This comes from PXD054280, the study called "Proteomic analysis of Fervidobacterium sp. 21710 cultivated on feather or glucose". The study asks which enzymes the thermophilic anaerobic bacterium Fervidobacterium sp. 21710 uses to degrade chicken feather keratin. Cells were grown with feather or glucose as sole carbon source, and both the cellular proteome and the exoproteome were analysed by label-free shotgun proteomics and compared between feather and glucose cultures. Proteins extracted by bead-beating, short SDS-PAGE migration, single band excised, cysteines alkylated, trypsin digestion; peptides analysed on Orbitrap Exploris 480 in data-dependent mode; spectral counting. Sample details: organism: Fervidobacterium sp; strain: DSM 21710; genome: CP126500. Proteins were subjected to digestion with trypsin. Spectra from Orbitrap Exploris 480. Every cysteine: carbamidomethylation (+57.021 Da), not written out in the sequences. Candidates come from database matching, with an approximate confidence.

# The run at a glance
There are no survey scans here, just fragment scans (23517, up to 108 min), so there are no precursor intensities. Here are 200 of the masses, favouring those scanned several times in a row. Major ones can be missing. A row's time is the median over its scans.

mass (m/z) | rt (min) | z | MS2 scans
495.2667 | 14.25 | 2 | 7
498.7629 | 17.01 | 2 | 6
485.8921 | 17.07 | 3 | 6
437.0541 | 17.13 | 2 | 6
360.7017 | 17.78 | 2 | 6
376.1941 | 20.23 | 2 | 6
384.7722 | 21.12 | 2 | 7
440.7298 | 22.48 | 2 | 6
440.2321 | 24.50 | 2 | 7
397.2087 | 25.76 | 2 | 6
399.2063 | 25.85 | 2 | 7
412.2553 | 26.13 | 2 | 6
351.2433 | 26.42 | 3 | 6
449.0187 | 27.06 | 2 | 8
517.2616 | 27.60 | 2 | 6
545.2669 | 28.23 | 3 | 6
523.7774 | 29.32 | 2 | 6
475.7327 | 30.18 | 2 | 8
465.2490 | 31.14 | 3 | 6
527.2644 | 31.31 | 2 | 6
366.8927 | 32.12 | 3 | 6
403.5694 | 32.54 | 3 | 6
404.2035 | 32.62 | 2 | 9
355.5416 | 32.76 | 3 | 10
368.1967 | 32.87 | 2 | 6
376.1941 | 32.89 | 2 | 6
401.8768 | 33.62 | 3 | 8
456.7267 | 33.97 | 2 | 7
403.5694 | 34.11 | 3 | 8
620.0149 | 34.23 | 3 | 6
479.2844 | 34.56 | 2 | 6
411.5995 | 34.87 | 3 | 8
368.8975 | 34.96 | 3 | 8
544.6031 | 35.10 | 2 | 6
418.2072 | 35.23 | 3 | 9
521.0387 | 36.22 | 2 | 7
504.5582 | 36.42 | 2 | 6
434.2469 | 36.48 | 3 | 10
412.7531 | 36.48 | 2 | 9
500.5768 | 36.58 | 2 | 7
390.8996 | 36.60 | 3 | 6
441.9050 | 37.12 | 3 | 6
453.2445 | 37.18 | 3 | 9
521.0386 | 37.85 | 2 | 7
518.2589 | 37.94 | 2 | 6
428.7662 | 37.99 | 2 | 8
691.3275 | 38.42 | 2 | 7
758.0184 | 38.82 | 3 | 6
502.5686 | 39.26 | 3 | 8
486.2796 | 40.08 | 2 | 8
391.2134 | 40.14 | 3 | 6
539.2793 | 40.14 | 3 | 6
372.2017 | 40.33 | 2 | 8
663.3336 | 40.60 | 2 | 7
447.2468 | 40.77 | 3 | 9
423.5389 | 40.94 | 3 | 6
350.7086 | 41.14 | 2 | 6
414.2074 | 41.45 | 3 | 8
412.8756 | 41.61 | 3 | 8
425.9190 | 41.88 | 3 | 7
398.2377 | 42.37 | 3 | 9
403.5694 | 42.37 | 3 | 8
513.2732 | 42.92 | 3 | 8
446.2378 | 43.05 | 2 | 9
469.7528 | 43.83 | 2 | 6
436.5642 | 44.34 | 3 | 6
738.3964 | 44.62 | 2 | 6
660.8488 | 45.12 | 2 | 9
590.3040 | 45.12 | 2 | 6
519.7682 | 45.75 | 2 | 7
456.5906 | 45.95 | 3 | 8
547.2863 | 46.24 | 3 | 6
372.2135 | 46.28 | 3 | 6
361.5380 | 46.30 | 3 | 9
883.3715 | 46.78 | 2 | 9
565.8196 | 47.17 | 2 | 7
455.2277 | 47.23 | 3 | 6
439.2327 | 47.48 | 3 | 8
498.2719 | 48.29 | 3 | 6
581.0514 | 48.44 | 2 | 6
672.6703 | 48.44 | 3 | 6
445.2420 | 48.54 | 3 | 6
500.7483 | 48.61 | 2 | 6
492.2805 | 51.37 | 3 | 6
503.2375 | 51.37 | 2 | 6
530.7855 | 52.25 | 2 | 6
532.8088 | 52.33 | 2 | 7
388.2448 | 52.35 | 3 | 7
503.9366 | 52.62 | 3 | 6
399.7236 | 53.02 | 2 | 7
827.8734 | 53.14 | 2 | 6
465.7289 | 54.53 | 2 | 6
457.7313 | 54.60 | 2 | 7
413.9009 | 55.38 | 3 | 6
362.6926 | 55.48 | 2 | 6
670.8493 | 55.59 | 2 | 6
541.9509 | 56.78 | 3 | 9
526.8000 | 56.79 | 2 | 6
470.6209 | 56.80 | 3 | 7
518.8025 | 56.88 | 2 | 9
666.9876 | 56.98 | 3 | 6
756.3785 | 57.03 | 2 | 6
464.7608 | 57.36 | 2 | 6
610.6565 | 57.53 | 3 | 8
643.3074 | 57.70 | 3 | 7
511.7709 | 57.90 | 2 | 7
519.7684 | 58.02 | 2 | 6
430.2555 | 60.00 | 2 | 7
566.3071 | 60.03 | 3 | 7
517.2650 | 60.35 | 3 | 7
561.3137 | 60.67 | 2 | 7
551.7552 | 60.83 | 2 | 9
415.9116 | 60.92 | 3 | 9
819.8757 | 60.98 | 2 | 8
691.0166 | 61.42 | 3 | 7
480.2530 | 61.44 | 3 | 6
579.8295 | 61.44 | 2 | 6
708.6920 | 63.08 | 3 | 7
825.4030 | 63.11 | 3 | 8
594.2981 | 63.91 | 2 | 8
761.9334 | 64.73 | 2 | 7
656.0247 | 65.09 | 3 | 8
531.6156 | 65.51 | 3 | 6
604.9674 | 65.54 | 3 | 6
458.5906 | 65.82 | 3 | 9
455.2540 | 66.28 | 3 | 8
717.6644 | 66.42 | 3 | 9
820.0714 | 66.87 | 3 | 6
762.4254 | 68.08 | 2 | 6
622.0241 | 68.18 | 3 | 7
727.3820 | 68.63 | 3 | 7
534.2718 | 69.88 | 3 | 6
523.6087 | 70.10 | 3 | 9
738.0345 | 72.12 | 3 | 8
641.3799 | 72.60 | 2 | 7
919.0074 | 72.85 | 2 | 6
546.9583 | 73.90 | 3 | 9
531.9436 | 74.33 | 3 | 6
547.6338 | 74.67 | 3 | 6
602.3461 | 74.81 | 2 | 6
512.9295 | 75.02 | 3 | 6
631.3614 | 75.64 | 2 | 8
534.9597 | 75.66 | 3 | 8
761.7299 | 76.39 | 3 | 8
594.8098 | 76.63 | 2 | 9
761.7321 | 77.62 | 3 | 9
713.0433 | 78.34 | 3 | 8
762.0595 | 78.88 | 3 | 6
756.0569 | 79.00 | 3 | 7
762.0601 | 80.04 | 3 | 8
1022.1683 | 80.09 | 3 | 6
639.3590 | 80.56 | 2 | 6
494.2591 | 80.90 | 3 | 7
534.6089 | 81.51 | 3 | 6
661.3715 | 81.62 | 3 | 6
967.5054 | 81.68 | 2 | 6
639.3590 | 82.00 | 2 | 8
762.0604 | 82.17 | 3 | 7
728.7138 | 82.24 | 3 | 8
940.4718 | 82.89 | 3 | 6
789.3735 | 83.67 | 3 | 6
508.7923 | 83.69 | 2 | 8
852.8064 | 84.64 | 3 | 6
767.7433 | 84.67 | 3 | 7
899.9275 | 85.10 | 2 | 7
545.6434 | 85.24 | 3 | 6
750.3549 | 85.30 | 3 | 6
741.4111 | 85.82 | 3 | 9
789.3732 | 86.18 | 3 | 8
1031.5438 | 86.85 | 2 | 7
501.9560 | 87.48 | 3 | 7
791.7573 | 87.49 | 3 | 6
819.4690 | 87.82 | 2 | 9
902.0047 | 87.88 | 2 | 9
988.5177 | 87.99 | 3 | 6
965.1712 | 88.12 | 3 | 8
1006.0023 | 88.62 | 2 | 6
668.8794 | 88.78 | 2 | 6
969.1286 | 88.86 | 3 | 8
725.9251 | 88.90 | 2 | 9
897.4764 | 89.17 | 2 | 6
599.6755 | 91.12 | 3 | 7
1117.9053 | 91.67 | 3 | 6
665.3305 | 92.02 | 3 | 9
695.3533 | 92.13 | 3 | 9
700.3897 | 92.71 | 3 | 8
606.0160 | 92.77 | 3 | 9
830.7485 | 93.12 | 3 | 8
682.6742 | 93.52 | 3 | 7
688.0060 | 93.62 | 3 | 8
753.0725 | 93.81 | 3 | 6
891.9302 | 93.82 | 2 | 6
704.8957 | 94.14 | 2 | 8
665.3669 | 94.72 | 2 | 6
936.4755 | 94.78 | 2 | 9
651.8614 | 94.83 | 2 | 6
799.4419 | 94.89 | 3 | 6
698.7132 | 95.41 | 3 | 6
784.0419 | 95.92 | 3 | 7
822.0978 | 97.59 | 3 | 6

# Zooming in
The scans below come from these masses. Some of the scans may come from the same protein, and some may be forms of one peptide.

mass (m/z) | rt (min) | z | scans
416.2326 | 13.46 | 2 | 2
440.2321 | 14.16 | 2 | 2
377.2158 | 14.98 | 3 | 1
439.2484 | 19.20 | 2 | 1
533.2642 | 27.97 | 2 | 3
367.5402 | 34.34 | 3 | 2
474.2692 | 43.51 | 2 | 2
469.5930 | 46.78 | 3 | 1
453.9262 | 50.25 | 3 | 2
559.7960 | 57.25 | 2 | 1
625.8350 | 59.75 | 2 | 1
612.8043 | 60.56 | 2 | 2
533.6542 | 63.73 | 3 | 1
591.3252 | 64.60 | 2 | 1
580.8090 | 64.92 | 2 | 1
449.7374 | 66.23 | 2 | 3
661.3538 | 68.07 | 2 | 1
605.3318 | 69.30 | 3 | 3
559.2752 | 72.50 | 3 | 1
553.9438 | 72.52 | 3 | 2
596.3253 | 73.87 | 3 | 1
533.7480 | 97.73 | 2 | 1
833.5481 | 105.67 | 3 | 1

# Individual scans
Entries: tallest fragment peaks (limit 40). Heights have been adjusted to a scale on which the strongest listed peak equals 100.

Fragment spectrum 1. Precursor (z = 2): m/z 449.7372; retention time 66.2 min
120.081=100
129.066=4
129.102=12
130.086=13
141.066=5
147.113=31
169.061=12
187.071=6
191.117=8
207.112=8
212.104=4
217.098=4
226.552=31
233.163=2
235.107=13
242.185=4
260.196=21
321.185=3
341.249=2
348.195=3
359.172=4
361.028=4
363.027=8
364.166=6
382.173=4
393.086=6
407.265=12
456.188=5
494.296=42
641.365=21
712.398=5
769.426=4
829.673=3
Matches:
1) EGAFSFLK (99%)
Source protein: Nitroreductase (JM64_03440, A0A172T2D6, Fervidobacterium pennivorans)
Labelled peaks:
m/z 120.081: imm(F)
m/z 129.066: int GA
m/z 129.102: y1-H2O
m/z 130.086: y1-NH3
m/z 147.113: y1
m/z 169.061: b2-H2O
m/z 187.071: b2
m/z 207.112: int FS-CO
m/z 217.098: int FS-H2O
m/z 235.107: int FS
m/z 242.185: y2-H2O
m/z 260.196: y2
m/z 321.185: y5^2
m/z 348.195: y6-NH3^2
m/z 364.166: int FSF-H2O
m/z 382.173: int FSF
m/z 407.265: y3
m/z 494.296: y4
m/z 641.365: y5
m/z 712.398: y6
m/z 769.426: y7

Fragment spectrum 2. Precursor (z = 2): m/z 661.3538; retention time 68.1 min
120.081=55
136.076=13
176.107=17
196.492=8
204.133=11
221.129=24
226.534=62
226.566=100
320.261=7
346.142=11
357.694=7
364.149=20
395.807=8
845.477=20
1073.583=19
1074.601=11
Matches:
1) FTDITNLALEGK (90%)
Source protein: YicC family protein (ENT78_05965, A0A7V4KD86, Fervidobacterium pennivorans)
Labelled peaks:
m/z 120.081: imm(F)
m/z 204.133: y2
m/z 221.129: a2
m/z 346.142: b3-H2O
m/z 364.149: b3
m/z 845.477: y8
m/z 1073.583: y10

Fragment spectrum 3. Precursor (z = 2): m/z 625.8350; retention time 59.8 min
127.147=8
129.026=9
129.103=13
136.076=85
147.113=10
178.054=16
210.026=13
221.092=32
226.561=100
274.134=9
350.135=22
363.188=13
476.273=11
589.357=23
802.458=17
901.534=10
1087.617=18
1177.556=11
Matches:
1) YGEVNVLLSEK (99%)
Source protein: Alpha-amylase (ENL60_00830, A0A832IJL9, Fervidobacterium pennivorans)
Labelled peaks:
m/z 129.103: y1-H2O
m/z 136.076: imm(Y)
m/z 147.113: y1
m/z 221.092: b2
m/z 350.135: b3
m/z 363.188: y3
m/z 476.273: y4
m/z 589.357: y5
m/z 901.534: y8

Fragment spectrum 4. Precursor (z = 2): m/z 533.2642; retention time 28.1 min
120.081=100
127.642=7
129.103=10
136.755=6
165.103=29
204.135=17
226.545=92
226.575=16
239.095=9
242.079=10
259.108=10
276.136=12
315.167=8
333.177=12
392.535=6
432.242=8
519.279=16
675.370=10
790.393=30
Matches:
1) FQDGVSVEGK (99%)
Source protein: Nitroreductase (JM64_03440, A0A172T2D6, Fervidobacterium pennivorans)
Labelled peaks:
m/z 120.081: imm(F)
m/z 129.103: y1-H2O
m/z 204.135: y2
m/z 259.108: b2-NH3
m/z 276.136: b2
m/z 315.167: y3-H2O
m/z 333.177: y3
m/z 432.242: y4
m/z 519.279: y5
m/z 675.370: y7
m/z 790.393: y8

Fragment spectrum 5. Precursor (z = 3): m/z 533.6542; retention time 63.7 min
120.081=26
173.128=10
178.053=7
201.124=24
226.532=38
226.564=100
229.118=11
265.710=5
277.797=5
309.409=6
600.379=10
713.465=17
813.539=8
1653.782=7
Matches:
1) VESIGSTLVISIKPR (60%)
Source protein: a variant or close relative of Alpha-amylase (ENL60_00830, A0A832IJL9, Fervidobacterium pennivorans), if the peptide is right
Labelled peaks:
m/z 201.124: a2
m/z 229.118: b2
m/z 600.379: y5
m/z 713.465: y6

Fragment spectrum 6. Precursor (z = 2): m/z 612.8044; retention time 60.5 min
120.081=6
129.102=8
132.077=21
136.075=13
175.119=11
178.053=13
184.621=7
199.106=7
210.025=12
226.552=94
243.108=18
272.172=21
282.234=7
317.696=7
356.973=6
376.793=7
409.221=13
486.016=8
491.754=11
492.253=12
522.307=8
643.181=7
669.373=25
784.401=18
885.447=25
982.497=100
Matches:
1) GGQPTDFLAYR (99%)
Source protein: Alpha-amylase (ENL60_00830, A0A832IJL9, Fervidobacterium pennivorans)
Labelled peaks:
m/z 120.081: imm(F)
m/z 136.075: imm(Y)
m/z 175.119: y1
m/z 199.106: int PT
m/z 243.108: b3
m/z 409.221: y3
m/z 491.754: y8^2
m/z 492.253: y8^2 iso1
m/z 522.307: y4
m/z 669.373: y5
m/z 784.401: y6
m/z 885.447: y7
m/z 982.497: y8

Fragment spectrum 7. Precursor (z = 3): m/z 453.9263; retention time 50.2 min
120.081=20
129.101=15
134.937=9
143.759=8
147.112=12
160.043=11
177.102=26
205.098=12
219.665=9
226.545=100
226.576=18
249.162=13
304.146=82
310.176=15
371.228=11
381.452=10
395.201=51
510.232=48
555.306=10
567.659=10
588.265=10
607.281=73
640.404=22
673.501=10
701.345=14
Matches:
1) IKELVGIPDGYR (90%)
Source protein: Nitroreductase (JM64_03440, A0A172T2D6, Fervidobacterium pennivorans)
Labelled peaks:
m/z 304.146: y5^2
m/z 371.228: b3
m/z 395.201: y3
m/z 510.232: y4
m/z 607.281: y5
m/z 640.404: b6

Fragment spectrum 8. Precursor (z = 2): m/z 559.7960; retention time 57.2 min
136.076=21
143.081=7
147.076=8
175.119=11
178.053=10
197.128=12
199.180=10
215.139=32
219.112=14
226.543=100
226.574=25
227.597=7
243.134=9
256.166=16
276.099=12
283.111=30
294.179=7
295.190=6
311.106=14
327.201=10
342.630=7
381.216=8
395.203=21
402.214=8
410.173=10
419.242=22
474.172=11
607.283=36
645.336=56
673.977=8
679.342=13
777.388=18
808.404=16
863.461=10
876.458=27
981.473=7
Matches:
1) ELVGIPDGYR (99%)
Source protein: Nitroreductase (JM64_03440, A0A172T2D6, Fervidobacterium pennivorans)
Labelled peaks:
m/z 136.076: imm(Y)
m/z 175.119: y1
m/z 215.139: a2
m/z 243.134: b2
m/z 381.216: b4-H2O
m/z 395.203: y3
m/z 607.283: y5
m/z 777.388: y7
m/z 876.458: y8
Probable second peptide in the scan: M(ox)YYPEPFR [z=2] - b2 311.106, y3 419.242, b3 474.172, y5 645.336, y6 808.404

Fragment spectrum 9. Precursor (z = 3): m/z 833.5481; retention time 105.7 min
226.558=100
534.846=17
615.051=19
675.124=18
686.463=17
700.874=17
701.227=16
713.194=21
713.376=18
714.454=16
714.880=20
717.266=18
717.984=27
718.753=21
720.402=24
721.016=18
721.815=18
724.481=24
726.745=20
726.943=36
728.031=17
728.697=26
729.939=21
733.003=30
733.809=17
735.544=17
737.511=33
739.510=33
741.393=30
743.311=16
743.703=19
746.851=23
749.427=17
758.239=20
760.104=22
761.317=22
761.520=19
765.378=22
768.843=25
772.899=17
Matches: no peptide assigned

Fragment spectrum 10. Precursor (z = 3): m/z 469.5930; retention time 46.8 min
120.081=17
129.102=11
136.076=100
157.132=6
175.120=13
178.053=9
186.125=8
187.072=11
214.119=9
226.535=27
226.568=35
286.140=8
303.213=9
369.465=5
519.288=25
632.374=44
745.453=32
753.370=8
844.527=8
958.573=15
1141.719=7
Against scan 3, the neutral mass is about 156.10 Da heavier. Shifted by that mass: that scan's y1 to 303.213 (y2 here), y3 to 519.288 (y4 here), y4 to 632.374 (y5 here), y5 to 745.453 (y6 here).
Matches:
1) YGEVNVLLSEKR (99%)
Source protein: Alpha-amylase (ENL60_00830, A0A832IJL9, Fervidobacterium pennivorans)
Labelled peaks:
m/z 136.076: imm(Y)
m/z 175.120: y1
m/z 186.125: int VN-CO
m/z 187.072: int GE
m/z 214.119: int VN
m/z 286.140: int GEV
m/z 303.213: y2
m/z 519.288: y4
m/z 632.374: y5
m/z 745.453: y6
m/z 844.527: y7
m/z 958.573: y8

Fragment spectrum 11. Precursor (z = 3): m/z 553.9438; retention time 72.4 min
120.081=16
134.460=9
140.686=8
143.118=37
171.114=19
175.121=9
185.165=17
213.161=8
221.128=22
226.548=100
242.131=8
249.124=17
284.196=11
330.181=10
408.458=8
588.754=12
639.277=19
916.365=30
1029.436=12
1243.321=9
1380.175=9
Matches:
1) GLLVTFIDNHDMER (99%)
Source protein: Alpha-amylase (ENL60_00830, A0A832IJL9, Fervidobacterium pennivorans)
Labelled peaks:
m/z 120.081: imm(F)
m/z 143.118: a2
m/z 171.114: b2
m/z 175.121: y1
m/z 185.165: int LV-CO
m/z 213.161: int LV
m/z 221.128: int TF-CO
m/z 249.124: int TF
m/z 284.196: b3
m/z 588.754: y9^2
m/z 639.277: y10^2
m/z 916.365: y7
m/z 1029.436: y8

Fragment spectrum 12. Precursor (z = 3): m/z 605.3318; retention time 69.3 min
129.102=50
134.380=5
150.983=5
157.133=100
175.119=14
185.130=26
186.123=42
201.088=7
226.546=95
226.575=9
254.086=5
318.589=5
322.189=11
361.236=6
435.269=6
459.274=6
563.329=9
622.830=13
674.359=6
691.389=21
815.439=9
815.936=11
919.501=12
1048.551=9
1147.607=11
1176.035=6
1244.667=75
Matches:
1) ALAEGKPVEEVQQLFR (99%)
Source protein: Small ribosomal subunit protein bS20 (rpsT, A0A7V4NFA0, Fervidobacterium pennivorans)
Labelled peaks:
m/z 157.133: a2
m/z 175.119: y1
m/z 185.130: b2
m/z 186.123: int GK
m/z 201.088: int AE
m/z 322.189: y2
m/z 435.269: y3
m/z 563.329: y4
m/z 622.830: y10^2
m/z 674.359: y5-NH3
m/z 691.389: y5
m/z 815.439: y14^2
m/z 815.936: y14^2 iso1
m/z 919.501: y7
m/z 1048.551: y8
m/z 1147.607: y9
m/z 1244.667: y10

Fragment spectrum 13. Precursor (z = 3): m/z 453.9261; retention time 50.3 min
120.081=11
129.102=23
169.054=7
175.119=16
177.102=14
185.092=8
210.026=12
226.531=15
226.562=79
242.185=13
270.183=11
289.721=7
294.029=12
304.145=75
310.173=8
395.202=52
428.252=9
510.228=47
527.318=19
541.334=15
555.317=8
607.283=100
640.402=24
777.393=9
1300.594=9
The same precursor as scan 7 and at about the same time. The peaks in common include that scan's b6, y3, y4, y5 and y5^2.
Matches:
1) IKELVGIPDGYR (99%)
Source protein: Nitroreductase (JM64_03440, A0A172T2D6, Fervidobacterium pennivorans)
Labelled peaks:
m/z 175.119: y1
m/z 242.185: b2
m/z 270.183: int LVG
m/z 304.145: y5^2
m/z 395.202: y3
m/z 510.228: y4
m/z 607.283: y5
m/z 640.402: b6
m/z 777.393: y7

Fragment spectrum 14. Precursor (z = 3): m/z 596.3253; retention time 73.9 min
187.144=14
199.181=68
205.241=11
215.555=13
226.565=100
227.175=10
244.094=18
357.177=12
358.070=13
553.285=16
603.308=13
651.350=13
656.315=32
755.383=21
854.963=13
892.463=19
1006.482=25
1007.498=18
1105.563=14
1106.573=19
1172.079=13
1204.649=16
Matches:
1) LIQDIVVNHVGNYFR (90%)
Source protein: Alpha-amylase (ENL60_00830, A0A832IJL9, Fervidobacterium pennivorans)
Labelled peaks:
m/z 199.181: a2
m/z 227.175: b2
m/z 357.177: int IQD
m/z 553.285: y9^2
m/z 656.315: y5
m/z 755.383: y6
m/z 1006.482: y8
m/z 1105.563: y9
m/z 1106.573: y9 iso1

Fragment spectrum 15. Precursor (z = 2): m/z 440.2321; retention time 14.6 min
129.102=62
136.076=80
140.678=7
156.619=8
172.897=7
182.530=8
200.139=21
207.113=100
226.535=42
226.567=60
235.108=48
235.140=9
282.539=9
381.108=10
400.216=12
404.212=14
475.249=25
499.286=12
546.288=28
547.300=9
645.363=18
Matches:
1) AYVAAKEQ (99%)
Source protein: Small ribosomal subunit protein bS20 (rpsT, A0A7V4NFA0, Fervidobacterium pennivorans)
Labelled peaks:
m/z 136.076: imm(Y)
m/z 200.139: int AK
m/z 207.113: a2
m/z 235.108: b2
m/z 400.216: int AAKE
m/z 404.212: y3
m/z 475.249: y4
m/z 546.288: y5
m/z 645.363: y6

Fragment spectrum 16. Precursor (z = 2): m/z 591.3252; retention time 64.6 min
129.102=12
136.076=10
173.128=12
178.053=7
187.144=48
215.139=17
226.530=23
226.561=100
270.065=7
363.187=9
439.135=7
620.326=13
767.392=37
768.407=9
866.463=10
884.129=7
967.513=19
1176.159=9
Matches:
1) TLTVFGISSEK (99%)
Source protein: Alpha-amylase (ENL60_00830, A0A832IJL9, Fervidobacterium pennivorans)
Labelled peaks:
m/z 129.102: y1-H2O
m/z 187.144: a2
m/z 215.139: b2
m/z 363.187: y3
m/z 620.326: y6
m/z 767.392: y7
m/z 866.463: y8
m/z 967.513: y9

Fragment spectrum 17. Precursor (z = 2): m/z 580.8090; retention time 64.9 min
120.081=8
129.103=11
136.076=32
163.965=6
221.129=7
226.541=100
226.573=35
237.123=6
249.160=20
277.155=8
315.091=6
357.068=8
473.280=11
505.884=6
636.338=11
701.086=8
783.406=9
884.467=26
Matches:
1) LYTFYIANR (99%)
Source protein: DUF3352 domain-containing protein (JM64_04190, A0A172T2S9, Fervidobacterium pennivorans)
Labelled peaks:
m/z 120.081: imm(F)
m/z 136.076: imm(Y)
m/z 249.160: a2
m/z 277.155: b2
m/z 473.280: y4
m/z 636.338: y5
m/z 783.406: y6
m/z 884.467: y7

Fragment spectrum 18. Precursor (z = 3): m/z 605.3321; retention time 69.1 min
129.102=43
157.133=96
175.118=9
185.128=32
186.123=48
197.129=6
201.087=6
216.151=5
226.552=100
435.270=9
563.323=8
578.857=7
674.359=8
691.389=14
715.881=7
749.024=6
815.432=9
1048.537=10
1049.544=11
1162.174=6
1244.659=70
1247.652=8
Same precursor as scan 12 and at about the same time. Recurring here: scan 12's b2, y1, y3, y4, y5, y8, y10 and y14^2.
Matches:
1) ALAEGKPVEEVQQLFR (90%)
Source protein: Small ribosomal subunit protein bS20 (rpsT, A0A7V4NFA0, Fervidobacterium pennivorans)
Labelled peaks:
m/z 157.133: a2
m/z 175.118: y1
m/z 185.128: b2
m/z 186.123: int GK
m/z 197.129: int PV
m/z 201.087: int AE
m/z 435.270: y3
m/z 563.323: y4
m/z 674.359: y5-NH3
m/z 691.389: y5
m/z 815.432: y14^2
m/z 1048.537: y8
m/z 1049.544: y8 iso1
m/z 1244.659: y10

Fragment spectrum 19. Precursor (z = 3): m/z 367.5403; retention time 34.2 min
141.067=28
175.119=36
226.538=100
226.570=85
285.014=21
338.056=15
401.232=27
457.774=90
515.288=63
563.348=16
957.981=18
Matches:
1) ADIREELVR (95%)
Source protein: YicC family protein (ENT78_05965, A0A7V4KD86, Fervidobacterium pennivorans)
Labelled peaks:
m/z 175.119: y1
m/z 401.232: y6^2
m/z 457.774: y7^2
m/z 515.288: y8^2

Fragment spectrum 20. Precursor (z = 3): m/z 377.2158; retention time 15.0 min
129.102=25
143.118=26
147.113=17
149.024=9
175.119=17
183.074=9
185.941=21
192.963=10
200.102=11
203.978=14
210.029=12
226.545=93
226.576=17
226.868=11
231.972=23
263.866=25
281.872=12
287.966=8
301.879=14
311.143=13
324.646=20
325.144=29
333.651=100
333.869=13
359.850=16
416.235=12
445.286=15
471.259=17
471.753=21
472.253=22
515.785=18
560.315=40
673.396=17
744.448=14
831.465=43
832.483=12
Matches:
1) VAQSAIDKAAR (99%)
Source protein: Small ribosomal subunit protein bS20 (rpsT, A0A7V4NFA0, Fervidobacterium pennivorans)
Labelled peaks:
m/z 143.118: a2
m/z 175.119: y1
m/z 416.235: y8^2
m/z 445.286: y4
m/z 471.259: y9-H2O^2
m/z 471.753: y9-NH3^2
m/z 472.253: y9-NH3^2 iso1
m/z 515.785: y10^2
m/z 560.315: y5
m/z 673.396: y6
m/z 831.465: y8

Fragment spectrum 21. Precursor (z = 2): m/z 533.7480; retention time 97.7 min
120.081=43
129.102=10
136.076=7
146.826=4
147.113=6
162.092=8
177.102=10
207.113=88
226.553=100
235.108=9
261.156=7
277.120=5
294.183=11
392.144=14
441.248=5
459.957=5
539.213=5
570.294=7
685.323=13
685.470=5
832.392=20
Matches:
1) SFFDEFFK (99%)
Source protein: a variant or close relative of Alpha-amylase (ENL60_00830, A0A832IJL9, Fervidobacterium pennivorans)
Labelled peaks:
m/z 120.081: imm(F)
m/z 129.102: y1-H2O
m/z 147.113: y1
m/z 207.113: a2
m/z 235.108: b2
m/z 277.120: int EF
m/z 294.183: y2
m/z 392.144: int FDE
m/z 441.248: y3
m/z 539.213: int FFDE
m/z 570.294: y4
m/z 685.323: y5
m/z 832.392: y6

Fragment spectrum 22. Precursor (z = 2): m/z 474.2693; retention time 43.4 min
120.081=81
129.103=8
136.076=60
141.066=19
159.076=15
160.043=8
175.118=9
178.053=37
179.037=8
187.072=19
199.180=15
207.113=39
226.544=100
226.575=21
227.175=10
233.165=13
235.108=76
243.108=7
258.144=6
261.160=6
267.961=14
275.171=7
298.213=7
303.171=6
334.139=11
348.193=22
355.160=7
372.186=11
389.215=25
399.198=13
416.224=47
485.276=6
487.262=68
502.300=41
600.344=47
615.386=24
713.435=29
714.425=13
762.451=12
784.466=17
Matches:
1) YALLAPSGR (99%)
Source protein: Nitroreductase (JM64_03440, A0A172T2D6, Fervidobacterium pennivorans)
Labelled peaks:
m/z 136.076: imm(Y)
m/z 175.118: y1
m/z 199.180: int LL-CO
m/z 207.113: a2
m/z 227.175: int LL
m/z 235.108: b2
m/z 298.213: int ALL
m/z 348.193: b3
m/z 399.198: y4-NH3
m/z 416.224: y4
m/z 487.262: y5
m/z 600.344: y6
m/z 713.435: y7
m/z 784.466: y8

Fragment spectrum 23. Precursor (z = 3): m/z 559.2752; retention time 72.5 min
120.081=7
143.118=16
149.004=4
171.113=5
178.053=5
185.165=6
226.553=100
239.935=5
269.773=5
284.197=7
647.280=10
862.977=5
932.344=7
Compared with scan 11, this peptide measures about 15.99 Da heavier. The peaks in common include that scan's b2 and b3. Moved by the same mass, divided by the ion's charge: that scan's y7 to 932.344, y10^2 to 647.280.
Matches:
1) GLLVTFIDNHDM(ox)ER (90%)
Source protein: Alpha-amylase (ENL60_00830, A0A832IJL9, Fervidobacterium pennivorans)
Labelled peaks:
m/z 120.081: imm(F)
m/z 143.118: a2
m/z 171.113: b2
m/z 284.197: b3
m/z 647.280: y10^2
m/z 932.344: y7

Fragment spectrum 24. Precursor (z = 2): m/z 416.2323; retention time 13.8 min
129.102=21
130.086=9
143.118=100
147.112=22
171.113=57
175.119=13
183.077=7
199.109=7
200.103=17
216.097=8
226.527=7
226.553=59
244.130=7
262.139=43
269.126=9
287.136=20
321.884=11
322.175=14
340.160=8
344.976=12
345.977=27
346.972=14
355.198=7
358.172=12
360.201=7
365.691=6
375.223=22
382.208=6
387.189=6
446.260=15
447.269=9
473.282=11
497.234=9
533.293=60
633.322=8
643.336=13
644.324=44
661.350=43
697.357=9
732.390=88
Compared with scan 20, this peptide measures about 298.18 Da lighter. Moved by the same mass: scan 20's y4 to 147.112 (y1 here), y5 to 262.139 (y2 here), y6 to 375.223 (y3 here), y8 to 533.293 (y5 here).
Matches:
1) VAQSAIDK (99%)
Source protein: Small ribosomal subunit protein bS20 (rpsT, A0A7V4NFA0, Fervidobacterium pennivorans)
Labelled peaks:
m/z 129.102: y1-H2O
m/z 130.086: y1-NH3
m/z 143.118: a2
m/z 147.112: y1
m/z 171.113: b2
m/z 200.103: int AQ
m/z 216.097: int QS
m/z 244.130: y2-H2O
m/z 262.139: y2
m/z 269.126: int AQS-H2O
m/z 287.136: int AQS
m/z 322.175: y6-H2O^2
m/z 358.172: int AQSA
m/z 375.223: y3
m/z 387.189: int SAID
m/z 446.260: y4
m/z 533.293: y5
m/z 643.336: y6-H2O
m/z 644.324: y6-NH3
m/z 661.350: y6
m/z 732.390: y7

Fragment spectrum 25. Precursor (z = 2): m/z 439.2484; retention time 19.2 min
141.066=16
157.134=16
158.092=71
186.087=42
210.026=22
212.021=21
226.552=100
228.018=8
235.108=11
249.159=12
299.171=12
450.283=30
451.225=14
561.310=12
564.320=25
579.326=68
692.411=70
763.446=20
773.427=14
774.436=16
Matches:
1) NAIEFRK (99%)
Source protein: Alpha-amylase (ENL60_00830, A0A832IJL9, Fervidobacterium pennivorans)
Labelled peaks:
m/z 158.092: a2
m/z 186.087: b2
m/z 299.171: b3
m/z 450.283: y3
m/z 561.310: y4-H2O
m/z 579.326: y4
m/z 692.411: y5
m/z 763.446: y6

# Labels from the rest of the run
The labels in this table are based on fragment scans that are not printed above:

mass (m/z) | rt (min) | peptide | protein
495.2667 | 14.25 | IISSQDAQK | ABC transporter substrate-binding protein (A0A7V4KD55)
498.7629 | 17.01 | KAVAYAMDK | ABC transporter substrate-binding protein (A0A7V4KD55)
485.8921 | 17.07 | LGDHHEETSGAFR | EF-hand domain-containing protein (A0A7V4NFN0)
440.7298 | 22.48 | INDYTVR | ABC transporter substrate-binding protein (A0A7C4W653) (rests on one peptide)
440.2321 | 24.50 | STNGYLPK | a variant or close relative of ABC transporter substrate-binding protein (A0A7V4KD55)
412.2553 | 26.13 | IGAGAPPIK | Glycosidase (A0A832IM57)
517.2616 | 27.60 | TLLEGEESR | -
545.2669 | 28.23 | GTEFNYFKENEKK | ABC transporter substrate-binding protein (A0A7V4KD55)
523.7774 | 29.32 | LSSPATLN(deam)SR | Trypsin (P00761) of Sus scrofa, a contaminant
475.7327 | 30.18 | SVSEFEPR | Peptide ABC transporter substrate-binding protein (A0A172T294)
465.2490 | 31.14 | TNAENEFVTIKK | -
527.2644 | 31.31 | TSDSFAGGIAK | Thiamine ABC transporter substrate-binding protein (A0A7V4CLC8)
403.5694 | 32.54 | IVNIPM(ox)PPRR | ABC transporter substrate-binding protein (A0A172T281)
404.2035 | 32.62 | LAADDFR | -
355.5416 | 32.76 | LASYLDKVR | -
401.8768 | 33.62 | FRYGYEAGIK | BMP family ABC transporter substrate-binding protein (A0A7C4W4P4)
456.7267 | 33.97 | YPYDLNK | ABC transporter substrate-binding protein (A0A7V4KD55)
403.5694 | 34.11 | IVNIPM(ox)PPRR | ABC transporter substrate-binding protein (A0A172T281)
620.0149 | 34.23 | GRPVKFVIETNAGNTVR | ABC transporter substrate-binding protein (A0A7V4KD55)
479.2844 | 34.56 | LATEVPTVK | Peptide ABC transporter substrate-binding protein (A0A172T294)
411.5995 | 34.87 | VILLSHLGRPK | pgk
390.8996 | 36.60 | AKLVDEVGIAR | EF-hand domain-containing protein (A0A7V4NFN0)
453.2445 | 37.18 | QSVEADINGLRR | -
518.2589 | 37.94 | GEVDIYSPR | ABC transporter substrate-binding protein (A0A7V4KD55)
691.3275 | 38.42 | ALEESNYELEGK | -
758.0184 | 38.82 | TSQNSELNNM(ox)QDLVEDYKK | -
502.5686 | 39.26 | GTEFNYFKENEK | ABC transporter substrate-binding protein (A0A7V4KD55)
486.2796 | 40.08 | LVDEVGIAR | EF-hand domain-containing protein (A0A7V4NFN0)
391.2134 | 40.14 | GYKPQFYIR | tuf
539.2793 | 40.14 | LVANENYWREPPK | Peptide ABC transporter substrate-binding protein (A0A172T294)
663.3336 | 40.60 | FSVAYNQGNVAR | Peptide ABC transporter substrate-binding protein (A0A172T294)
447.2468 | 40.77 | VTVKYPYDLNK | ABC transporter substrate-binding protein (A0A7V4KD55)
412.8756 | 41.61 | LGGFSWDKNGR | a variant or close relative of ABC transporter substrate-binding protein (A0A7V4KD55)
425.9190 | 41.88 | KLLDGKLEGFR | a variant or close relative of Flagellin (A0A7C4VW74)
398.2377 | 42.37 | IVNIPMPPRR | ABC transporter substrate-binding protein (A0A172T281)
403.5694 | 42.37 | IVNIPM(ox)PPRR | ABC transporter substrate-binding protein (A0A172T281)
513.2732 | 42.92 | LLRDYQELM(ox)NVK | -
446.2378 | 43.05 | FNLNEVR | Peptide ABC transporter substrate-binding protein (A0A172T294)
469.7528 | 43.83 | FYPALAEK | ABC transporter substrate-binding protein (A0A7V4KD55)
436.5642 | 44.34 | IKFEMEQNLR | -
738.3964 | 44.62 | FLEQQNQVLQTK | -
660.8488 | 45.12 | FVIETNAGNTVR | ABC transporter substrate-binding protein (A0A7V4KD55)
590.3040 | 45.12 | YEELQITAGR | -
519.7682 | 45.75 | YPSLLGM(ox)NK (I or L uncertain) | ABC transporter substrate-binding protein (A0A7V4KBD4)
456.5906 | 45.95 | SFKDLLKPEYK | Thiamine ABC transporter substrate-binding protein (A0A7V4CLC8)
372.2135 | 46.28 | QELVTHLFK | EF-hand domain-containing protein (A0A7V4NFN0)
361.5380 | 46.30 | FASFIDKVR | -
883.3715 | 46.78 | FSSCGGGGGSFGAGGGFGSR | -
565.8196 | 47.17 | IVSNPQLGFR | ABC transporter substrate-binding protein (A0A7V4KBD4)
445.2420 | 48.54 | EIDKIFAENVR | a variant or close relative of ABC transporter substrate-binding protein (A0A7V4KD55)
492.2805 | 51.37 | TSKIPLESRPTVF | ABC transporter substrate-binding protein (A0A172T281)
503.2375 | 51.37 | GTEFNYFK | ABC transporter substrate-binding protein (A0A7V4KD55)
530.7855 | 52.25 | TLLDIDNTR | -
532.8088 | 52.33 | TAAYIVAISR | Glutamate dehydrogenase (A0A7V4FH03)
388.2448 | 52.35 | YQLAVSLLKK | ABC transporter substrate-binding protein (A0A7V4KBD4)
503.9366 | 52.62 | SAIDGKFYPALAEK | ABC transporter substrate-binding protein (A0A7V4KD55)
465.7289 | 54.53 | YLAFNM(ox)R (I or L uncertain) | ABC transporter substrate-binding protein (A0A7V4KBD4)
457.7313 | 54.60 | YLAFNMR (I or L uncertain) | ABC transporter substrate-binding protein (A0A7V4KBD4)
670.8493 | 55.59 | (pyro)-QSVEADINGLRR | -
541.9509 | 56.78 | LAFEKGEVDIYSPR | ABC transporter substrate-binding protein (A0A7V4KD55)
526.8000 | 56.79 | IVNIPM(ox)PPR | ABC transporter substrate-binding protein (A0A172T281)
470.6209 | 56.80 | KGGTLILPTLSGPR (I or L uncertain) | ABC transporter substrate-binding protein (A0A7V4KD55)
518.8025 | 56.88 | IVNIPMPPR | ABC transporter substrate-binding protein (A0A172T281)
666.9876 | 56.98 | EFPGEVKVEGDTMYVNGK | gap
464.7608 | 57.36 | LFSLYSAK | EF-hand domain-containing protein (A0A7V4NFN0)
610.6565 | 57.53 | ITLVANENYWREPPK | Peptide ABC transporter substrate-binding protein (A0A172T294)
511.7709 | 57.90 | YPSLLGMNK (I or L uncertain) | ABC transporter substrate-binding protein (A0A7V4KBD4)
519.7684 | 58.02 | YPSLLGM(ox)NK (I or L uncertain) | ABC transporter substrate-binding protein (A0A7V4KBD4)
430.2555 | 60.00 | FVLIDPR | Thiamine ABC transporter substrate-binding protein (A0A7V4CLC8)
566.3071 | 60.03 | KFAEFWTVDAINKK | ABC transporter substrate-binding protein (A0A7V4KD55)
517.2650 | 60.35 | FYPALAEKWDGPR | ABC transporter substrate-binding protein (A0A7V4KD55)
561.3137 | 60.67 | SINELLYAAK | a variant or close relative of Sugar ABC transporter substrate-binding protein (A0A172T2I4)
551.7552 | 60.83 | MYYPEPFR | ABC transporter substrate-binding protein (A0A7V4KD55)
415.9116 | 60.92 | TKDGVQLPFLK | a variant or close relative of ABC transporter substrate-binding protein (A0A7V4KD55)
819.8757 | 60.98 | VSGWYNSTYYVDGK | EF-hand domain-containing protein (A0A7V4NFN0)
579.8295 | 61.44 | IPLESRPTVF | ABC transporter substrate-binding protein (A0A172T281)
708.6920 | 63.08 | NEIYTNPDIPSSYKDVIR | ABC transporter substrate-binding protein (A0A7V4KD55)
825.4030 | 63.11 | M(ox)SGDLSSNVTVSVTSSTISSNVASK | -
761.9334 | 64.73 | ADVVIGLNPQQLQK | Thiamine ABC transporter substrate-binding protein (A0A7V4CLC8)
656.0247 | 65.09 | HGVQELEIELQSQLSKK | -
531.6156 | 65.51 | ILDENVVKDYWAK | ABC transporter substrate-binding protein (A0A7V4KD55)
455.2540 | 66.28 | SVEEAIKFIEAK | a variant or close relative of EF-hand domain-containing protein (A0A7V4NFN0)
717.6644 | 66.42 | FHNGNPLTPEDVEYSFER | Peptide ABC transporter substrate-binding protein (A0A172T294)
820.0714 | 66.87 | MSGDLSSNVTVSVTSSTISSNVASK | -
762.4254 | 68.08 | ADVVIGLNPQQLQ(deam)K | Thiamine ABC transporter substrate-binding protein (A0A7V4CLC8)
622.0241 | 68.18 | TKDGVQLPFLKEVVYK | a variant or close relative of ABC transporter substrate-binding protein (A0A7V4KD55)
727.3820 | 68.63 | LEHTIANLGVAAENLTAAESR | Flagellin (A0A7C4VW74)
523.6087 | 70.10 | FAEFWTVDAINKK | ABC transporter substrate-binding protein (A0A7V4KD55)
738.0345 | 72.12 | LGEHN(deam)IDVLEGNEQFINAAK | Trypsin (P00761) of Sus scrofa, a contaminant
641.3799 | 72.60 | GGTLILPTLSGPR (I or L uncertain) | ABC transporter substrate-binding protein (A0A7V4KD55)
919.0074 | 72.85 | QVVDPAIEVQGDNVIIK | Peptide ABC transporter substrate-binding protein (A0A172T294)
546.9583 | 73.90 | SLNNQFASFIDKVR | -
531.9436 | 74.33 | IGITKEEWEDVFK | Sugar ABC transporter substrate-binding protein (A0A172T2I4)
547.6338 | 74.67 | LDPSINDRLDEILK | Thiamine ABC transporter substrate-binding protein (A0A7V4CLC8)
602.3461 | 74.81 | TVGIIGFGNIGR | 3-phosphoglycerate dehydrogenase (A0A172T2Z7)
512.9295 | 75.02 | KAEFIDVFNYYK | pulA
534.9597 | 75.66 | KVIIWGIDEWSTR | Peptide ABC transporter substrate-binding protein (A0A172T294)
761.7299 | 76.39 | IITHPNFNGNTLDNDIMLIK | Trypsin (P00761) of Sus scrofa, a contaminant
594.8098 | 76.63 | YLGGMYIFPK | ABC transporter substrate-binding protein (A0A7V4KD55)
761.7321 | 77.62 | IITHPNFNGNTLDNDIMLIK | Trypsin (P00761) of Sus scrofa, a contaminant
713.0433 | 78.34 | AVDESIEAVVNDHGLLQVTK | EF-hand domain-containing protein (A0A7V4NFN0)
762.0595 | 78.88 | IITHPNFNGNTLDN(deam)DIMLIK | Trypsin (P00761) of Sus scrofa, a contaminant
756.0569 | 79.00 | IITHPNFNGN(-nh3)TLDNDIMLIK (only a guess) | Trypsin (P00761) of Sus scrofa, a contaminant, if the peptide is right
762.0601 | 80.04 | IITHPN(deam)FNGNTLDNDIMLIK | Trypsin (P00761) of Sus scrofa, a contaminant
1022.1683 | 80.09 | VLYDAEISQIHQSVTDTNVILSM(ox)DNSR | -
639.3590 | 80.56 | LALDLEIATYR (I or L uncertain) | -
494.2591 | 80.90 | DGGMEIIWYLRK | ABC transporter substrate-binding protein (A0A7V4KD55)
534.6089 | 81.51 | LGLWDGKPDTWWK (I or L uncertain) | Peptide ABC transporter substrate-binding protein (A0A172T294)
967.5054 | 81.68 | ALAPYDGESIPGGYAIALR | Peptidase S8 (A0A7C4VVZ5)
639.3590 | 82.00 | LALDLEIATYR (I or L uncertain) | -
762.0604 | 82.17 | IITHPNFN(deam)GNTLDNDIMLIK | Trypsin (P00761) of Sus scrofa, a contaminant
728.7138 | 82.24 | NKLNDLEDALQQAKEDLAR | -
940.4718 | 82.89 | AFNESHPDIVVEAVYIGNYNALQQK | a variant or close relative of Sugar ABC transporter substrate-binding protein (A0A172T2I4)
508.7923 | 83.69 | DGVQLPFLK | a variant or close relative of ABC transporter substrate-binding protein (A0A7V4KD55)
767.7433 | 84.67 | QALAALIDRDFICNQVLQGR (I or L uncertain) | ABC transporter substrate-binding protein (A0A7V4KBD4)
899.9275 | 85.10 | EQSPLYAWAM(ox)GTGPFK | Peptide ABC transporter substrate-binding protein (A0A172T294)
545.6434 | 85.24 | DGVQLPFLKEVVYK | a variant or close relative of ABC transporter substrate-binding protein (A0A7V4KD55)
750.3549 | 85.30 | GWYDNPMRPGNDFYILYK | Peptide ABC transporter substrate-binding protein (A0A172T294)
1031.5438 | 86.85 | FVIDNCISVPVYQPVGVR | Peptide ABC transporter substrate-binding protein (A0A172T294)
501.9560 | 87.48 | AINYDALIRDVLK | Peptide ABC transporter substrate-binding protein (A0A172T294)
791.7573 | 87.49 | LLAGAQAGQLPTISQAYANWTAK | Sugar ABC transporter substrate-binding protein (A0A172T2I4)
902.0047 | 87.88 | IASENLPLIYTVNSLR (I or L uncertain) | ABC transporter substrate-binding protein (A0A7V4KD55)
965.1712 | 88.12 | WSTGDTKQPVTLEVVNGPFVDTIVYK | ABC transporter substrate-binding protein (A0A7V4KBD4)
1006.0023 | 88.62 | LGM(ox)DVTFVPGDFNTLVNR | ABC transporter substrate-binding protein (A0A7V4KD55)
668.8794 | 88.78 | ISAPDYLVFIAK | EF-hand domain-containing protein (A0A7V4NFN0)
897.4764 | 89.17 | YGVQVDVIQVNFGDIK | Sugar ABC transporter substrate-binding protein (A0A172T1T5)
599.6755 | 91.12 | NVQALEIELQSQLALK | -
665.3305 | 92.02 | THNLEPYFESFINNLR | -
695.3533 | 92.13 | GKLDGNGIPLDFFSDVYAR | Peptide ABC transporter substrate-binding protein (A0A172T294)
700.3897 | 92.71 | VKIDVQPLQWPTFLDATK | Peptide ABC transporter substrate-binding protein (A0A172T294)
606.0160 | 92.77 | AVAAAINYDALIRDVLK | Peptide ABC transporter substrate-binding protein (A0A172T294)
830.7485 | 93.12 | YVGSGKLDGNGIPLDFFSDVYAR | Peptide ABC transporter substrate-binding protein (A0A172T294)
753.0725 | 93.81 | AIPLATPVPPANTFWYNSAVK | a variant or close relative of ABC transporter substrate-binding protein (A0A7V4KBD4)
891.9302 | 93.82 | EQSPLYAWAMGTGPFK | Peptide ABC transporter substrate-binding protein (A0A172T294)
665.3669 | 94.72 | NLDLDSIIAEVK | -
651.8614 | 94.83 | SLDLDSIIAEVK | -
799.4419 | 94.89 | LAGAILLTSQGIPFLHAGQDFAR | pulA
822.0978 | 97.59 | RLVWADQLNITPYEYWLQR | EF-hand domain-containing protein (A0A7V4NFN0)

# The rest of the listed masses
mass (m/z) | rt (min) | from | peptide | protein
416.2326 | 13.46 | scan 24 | VAQSAIDK | rpsT
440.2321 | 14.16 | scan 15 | AYVAAKEQ | rpsT
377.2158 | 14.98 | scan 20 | VAQSAIDKAAR | rpsT
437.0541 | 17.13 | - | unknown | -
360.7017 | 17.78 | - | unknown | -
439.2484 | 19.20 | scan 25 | NAIEFRK | Alpha-amylase (A0A832IJL9)
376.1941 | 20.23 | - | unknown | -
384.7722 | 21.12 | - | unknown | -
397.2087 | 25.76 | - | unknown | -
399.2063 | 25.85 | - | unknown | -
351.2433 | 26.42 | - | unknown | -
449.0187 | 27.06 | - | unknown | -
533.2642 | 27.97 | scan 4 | FQDGVSVEGK | Nitroreductase (A0A172T2D6)
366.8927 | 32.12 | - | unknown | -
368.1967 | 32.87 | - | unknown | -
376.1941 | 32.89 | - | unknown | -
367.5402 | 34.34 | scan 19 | ADIREELVR | YicC family protein (A0A7V4KD86)
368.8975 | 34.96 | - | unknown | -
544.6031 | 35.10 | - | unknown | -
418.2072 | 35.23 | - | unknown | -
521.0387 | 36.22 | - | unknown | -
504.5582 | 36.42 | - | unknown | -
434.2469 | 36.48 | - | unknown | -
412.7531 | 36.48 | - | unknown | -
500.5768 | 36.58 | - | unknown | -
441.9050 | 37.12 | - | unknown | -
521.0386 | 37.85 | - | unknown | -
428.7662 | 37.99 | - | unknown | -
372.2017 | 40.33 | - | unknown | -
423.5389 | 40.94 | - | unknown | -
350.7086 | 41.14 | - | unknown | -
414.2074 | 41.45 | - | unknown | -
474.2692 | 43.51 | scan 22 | YALLAPSGR | Nitroreductase (A0A172T2D6)
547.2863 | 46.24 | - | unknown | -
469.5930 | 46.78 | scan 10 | YGEVNVLLSEKR | Alpha-amylase (A0A832IJL9)
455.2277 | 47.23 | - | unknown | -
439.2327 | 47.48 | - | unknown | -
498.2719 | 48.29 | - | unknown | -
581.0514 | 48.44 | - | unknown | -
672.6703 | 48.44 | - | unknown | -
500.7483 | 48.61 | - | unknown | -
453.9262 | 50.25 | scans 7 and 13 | IKELVGIPDGYR | Nitroreductase (A0A172T2D6)
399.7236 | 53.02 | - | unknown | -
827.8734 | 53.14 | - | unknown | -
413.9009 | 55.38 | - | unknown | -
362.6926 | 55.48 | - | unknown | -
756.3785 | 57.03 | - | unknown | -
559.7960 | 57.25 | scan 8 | ELVGIPDGYR | Nitroreductase (A0A172T2D6)
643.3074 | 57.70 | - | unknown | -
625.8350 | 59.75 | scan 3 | YGEVNVLLSEK | Alpha-amylase (A0A832IJL9)
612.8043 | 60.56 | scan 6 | GGQPTDFLAYR | Alpha-amylase (A0A832IJL9)
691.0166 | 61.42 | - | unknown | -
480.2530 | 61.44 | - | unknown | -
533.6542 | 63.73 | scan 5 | VESIGSTLVISIKPR (uncertain) | a variant or close relative of Alpha-amylase (A0A832IJL9), if the peptide is right
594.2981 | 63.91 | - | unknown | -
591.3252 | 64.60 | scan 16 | TLTVFGISSEK | Alpha-amylase (A0A832IJL9)
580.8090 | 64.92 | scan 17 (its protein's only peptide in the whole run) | LYTFYIANR | DUF3352 domain-containing protein (A0A172T2S9) (rests on one peptide)
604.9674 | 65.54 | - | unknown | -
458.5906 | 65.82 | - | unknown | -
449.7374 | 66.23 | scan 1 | EGAFSFLK | Nitroreductase (A0A172T2D6)
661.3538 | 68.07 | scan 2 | FTDITNLALEGK | YicC family protein (A0A7V4KD86)
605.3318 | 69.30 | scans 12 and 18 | ALAEGKPVEEVQQLFR | rpsT
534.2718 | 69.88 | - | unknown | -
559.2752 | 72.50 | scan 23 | GLLVTFIDNHDM(ox)ER | Alpha-amylase (A0A832IJL9)
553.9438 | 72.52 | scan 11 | GLLVTFIDNHDMER | Alpha-amylase (A0A832IJL9)
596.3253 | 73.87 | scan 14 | LIQDIVVNHVGNYFR | Alpha-amylase (A0A832IJL9)
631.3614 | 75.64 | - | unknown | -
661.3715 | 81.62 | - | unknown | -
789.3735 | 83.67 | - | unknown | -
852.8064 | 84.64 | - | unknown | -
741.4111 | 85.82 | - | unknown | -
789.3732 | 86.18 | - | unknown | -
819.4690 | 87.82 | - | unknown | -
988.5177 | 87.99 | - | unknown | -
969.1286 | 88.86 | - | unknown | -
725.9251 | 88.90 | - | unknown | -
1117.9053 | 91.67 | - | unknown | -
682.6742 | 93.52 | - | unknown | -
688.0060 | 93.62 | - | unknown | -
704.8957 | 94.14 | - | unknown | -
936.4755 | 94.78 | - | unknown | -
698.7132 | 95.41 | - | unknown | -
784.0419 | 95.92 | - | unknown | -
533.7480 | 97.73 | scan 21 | SFFDEFFK | a variant or close relative of Alpha-amylase (A0A832IJL9)
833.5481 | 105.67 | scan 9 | unknown | -

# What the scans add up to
- Scans 1, 4, 7, 8, 13 and 22: 5 peptides of Nitroreductase (JM64_03440, A0A172T2D6, Fervidobacterium pennivorans). These scans cover residues 32-40, 64-71 and 119-140 of its 172 residues.
- Scans 2 and 19: 2 peptides of YicC family protein (ENT78_05965, A0A7V4KD86, Fervidobacterium pennivorans). These scans cover residues 216-224 and 266-277 of its 291 residues.
- Scans 3, 6, 10, 11, 14, 16, 21, 23 and 25: 8 peptides of Alpha-amylase (ENL60_00830, A0A832IJL9, Fervidobacterium pennivorans) or of its close relatives. Scan 5 may belong here too.
- Scans 12, 15, 18, 20 and 24: 4 peptides of Small ribosomal subunit protein bS20 (rpsT, A0A7V4NFA0, Fervidobacterium pennivorans). These scans cover residues 38-64 and 86-93 of its 95 residues.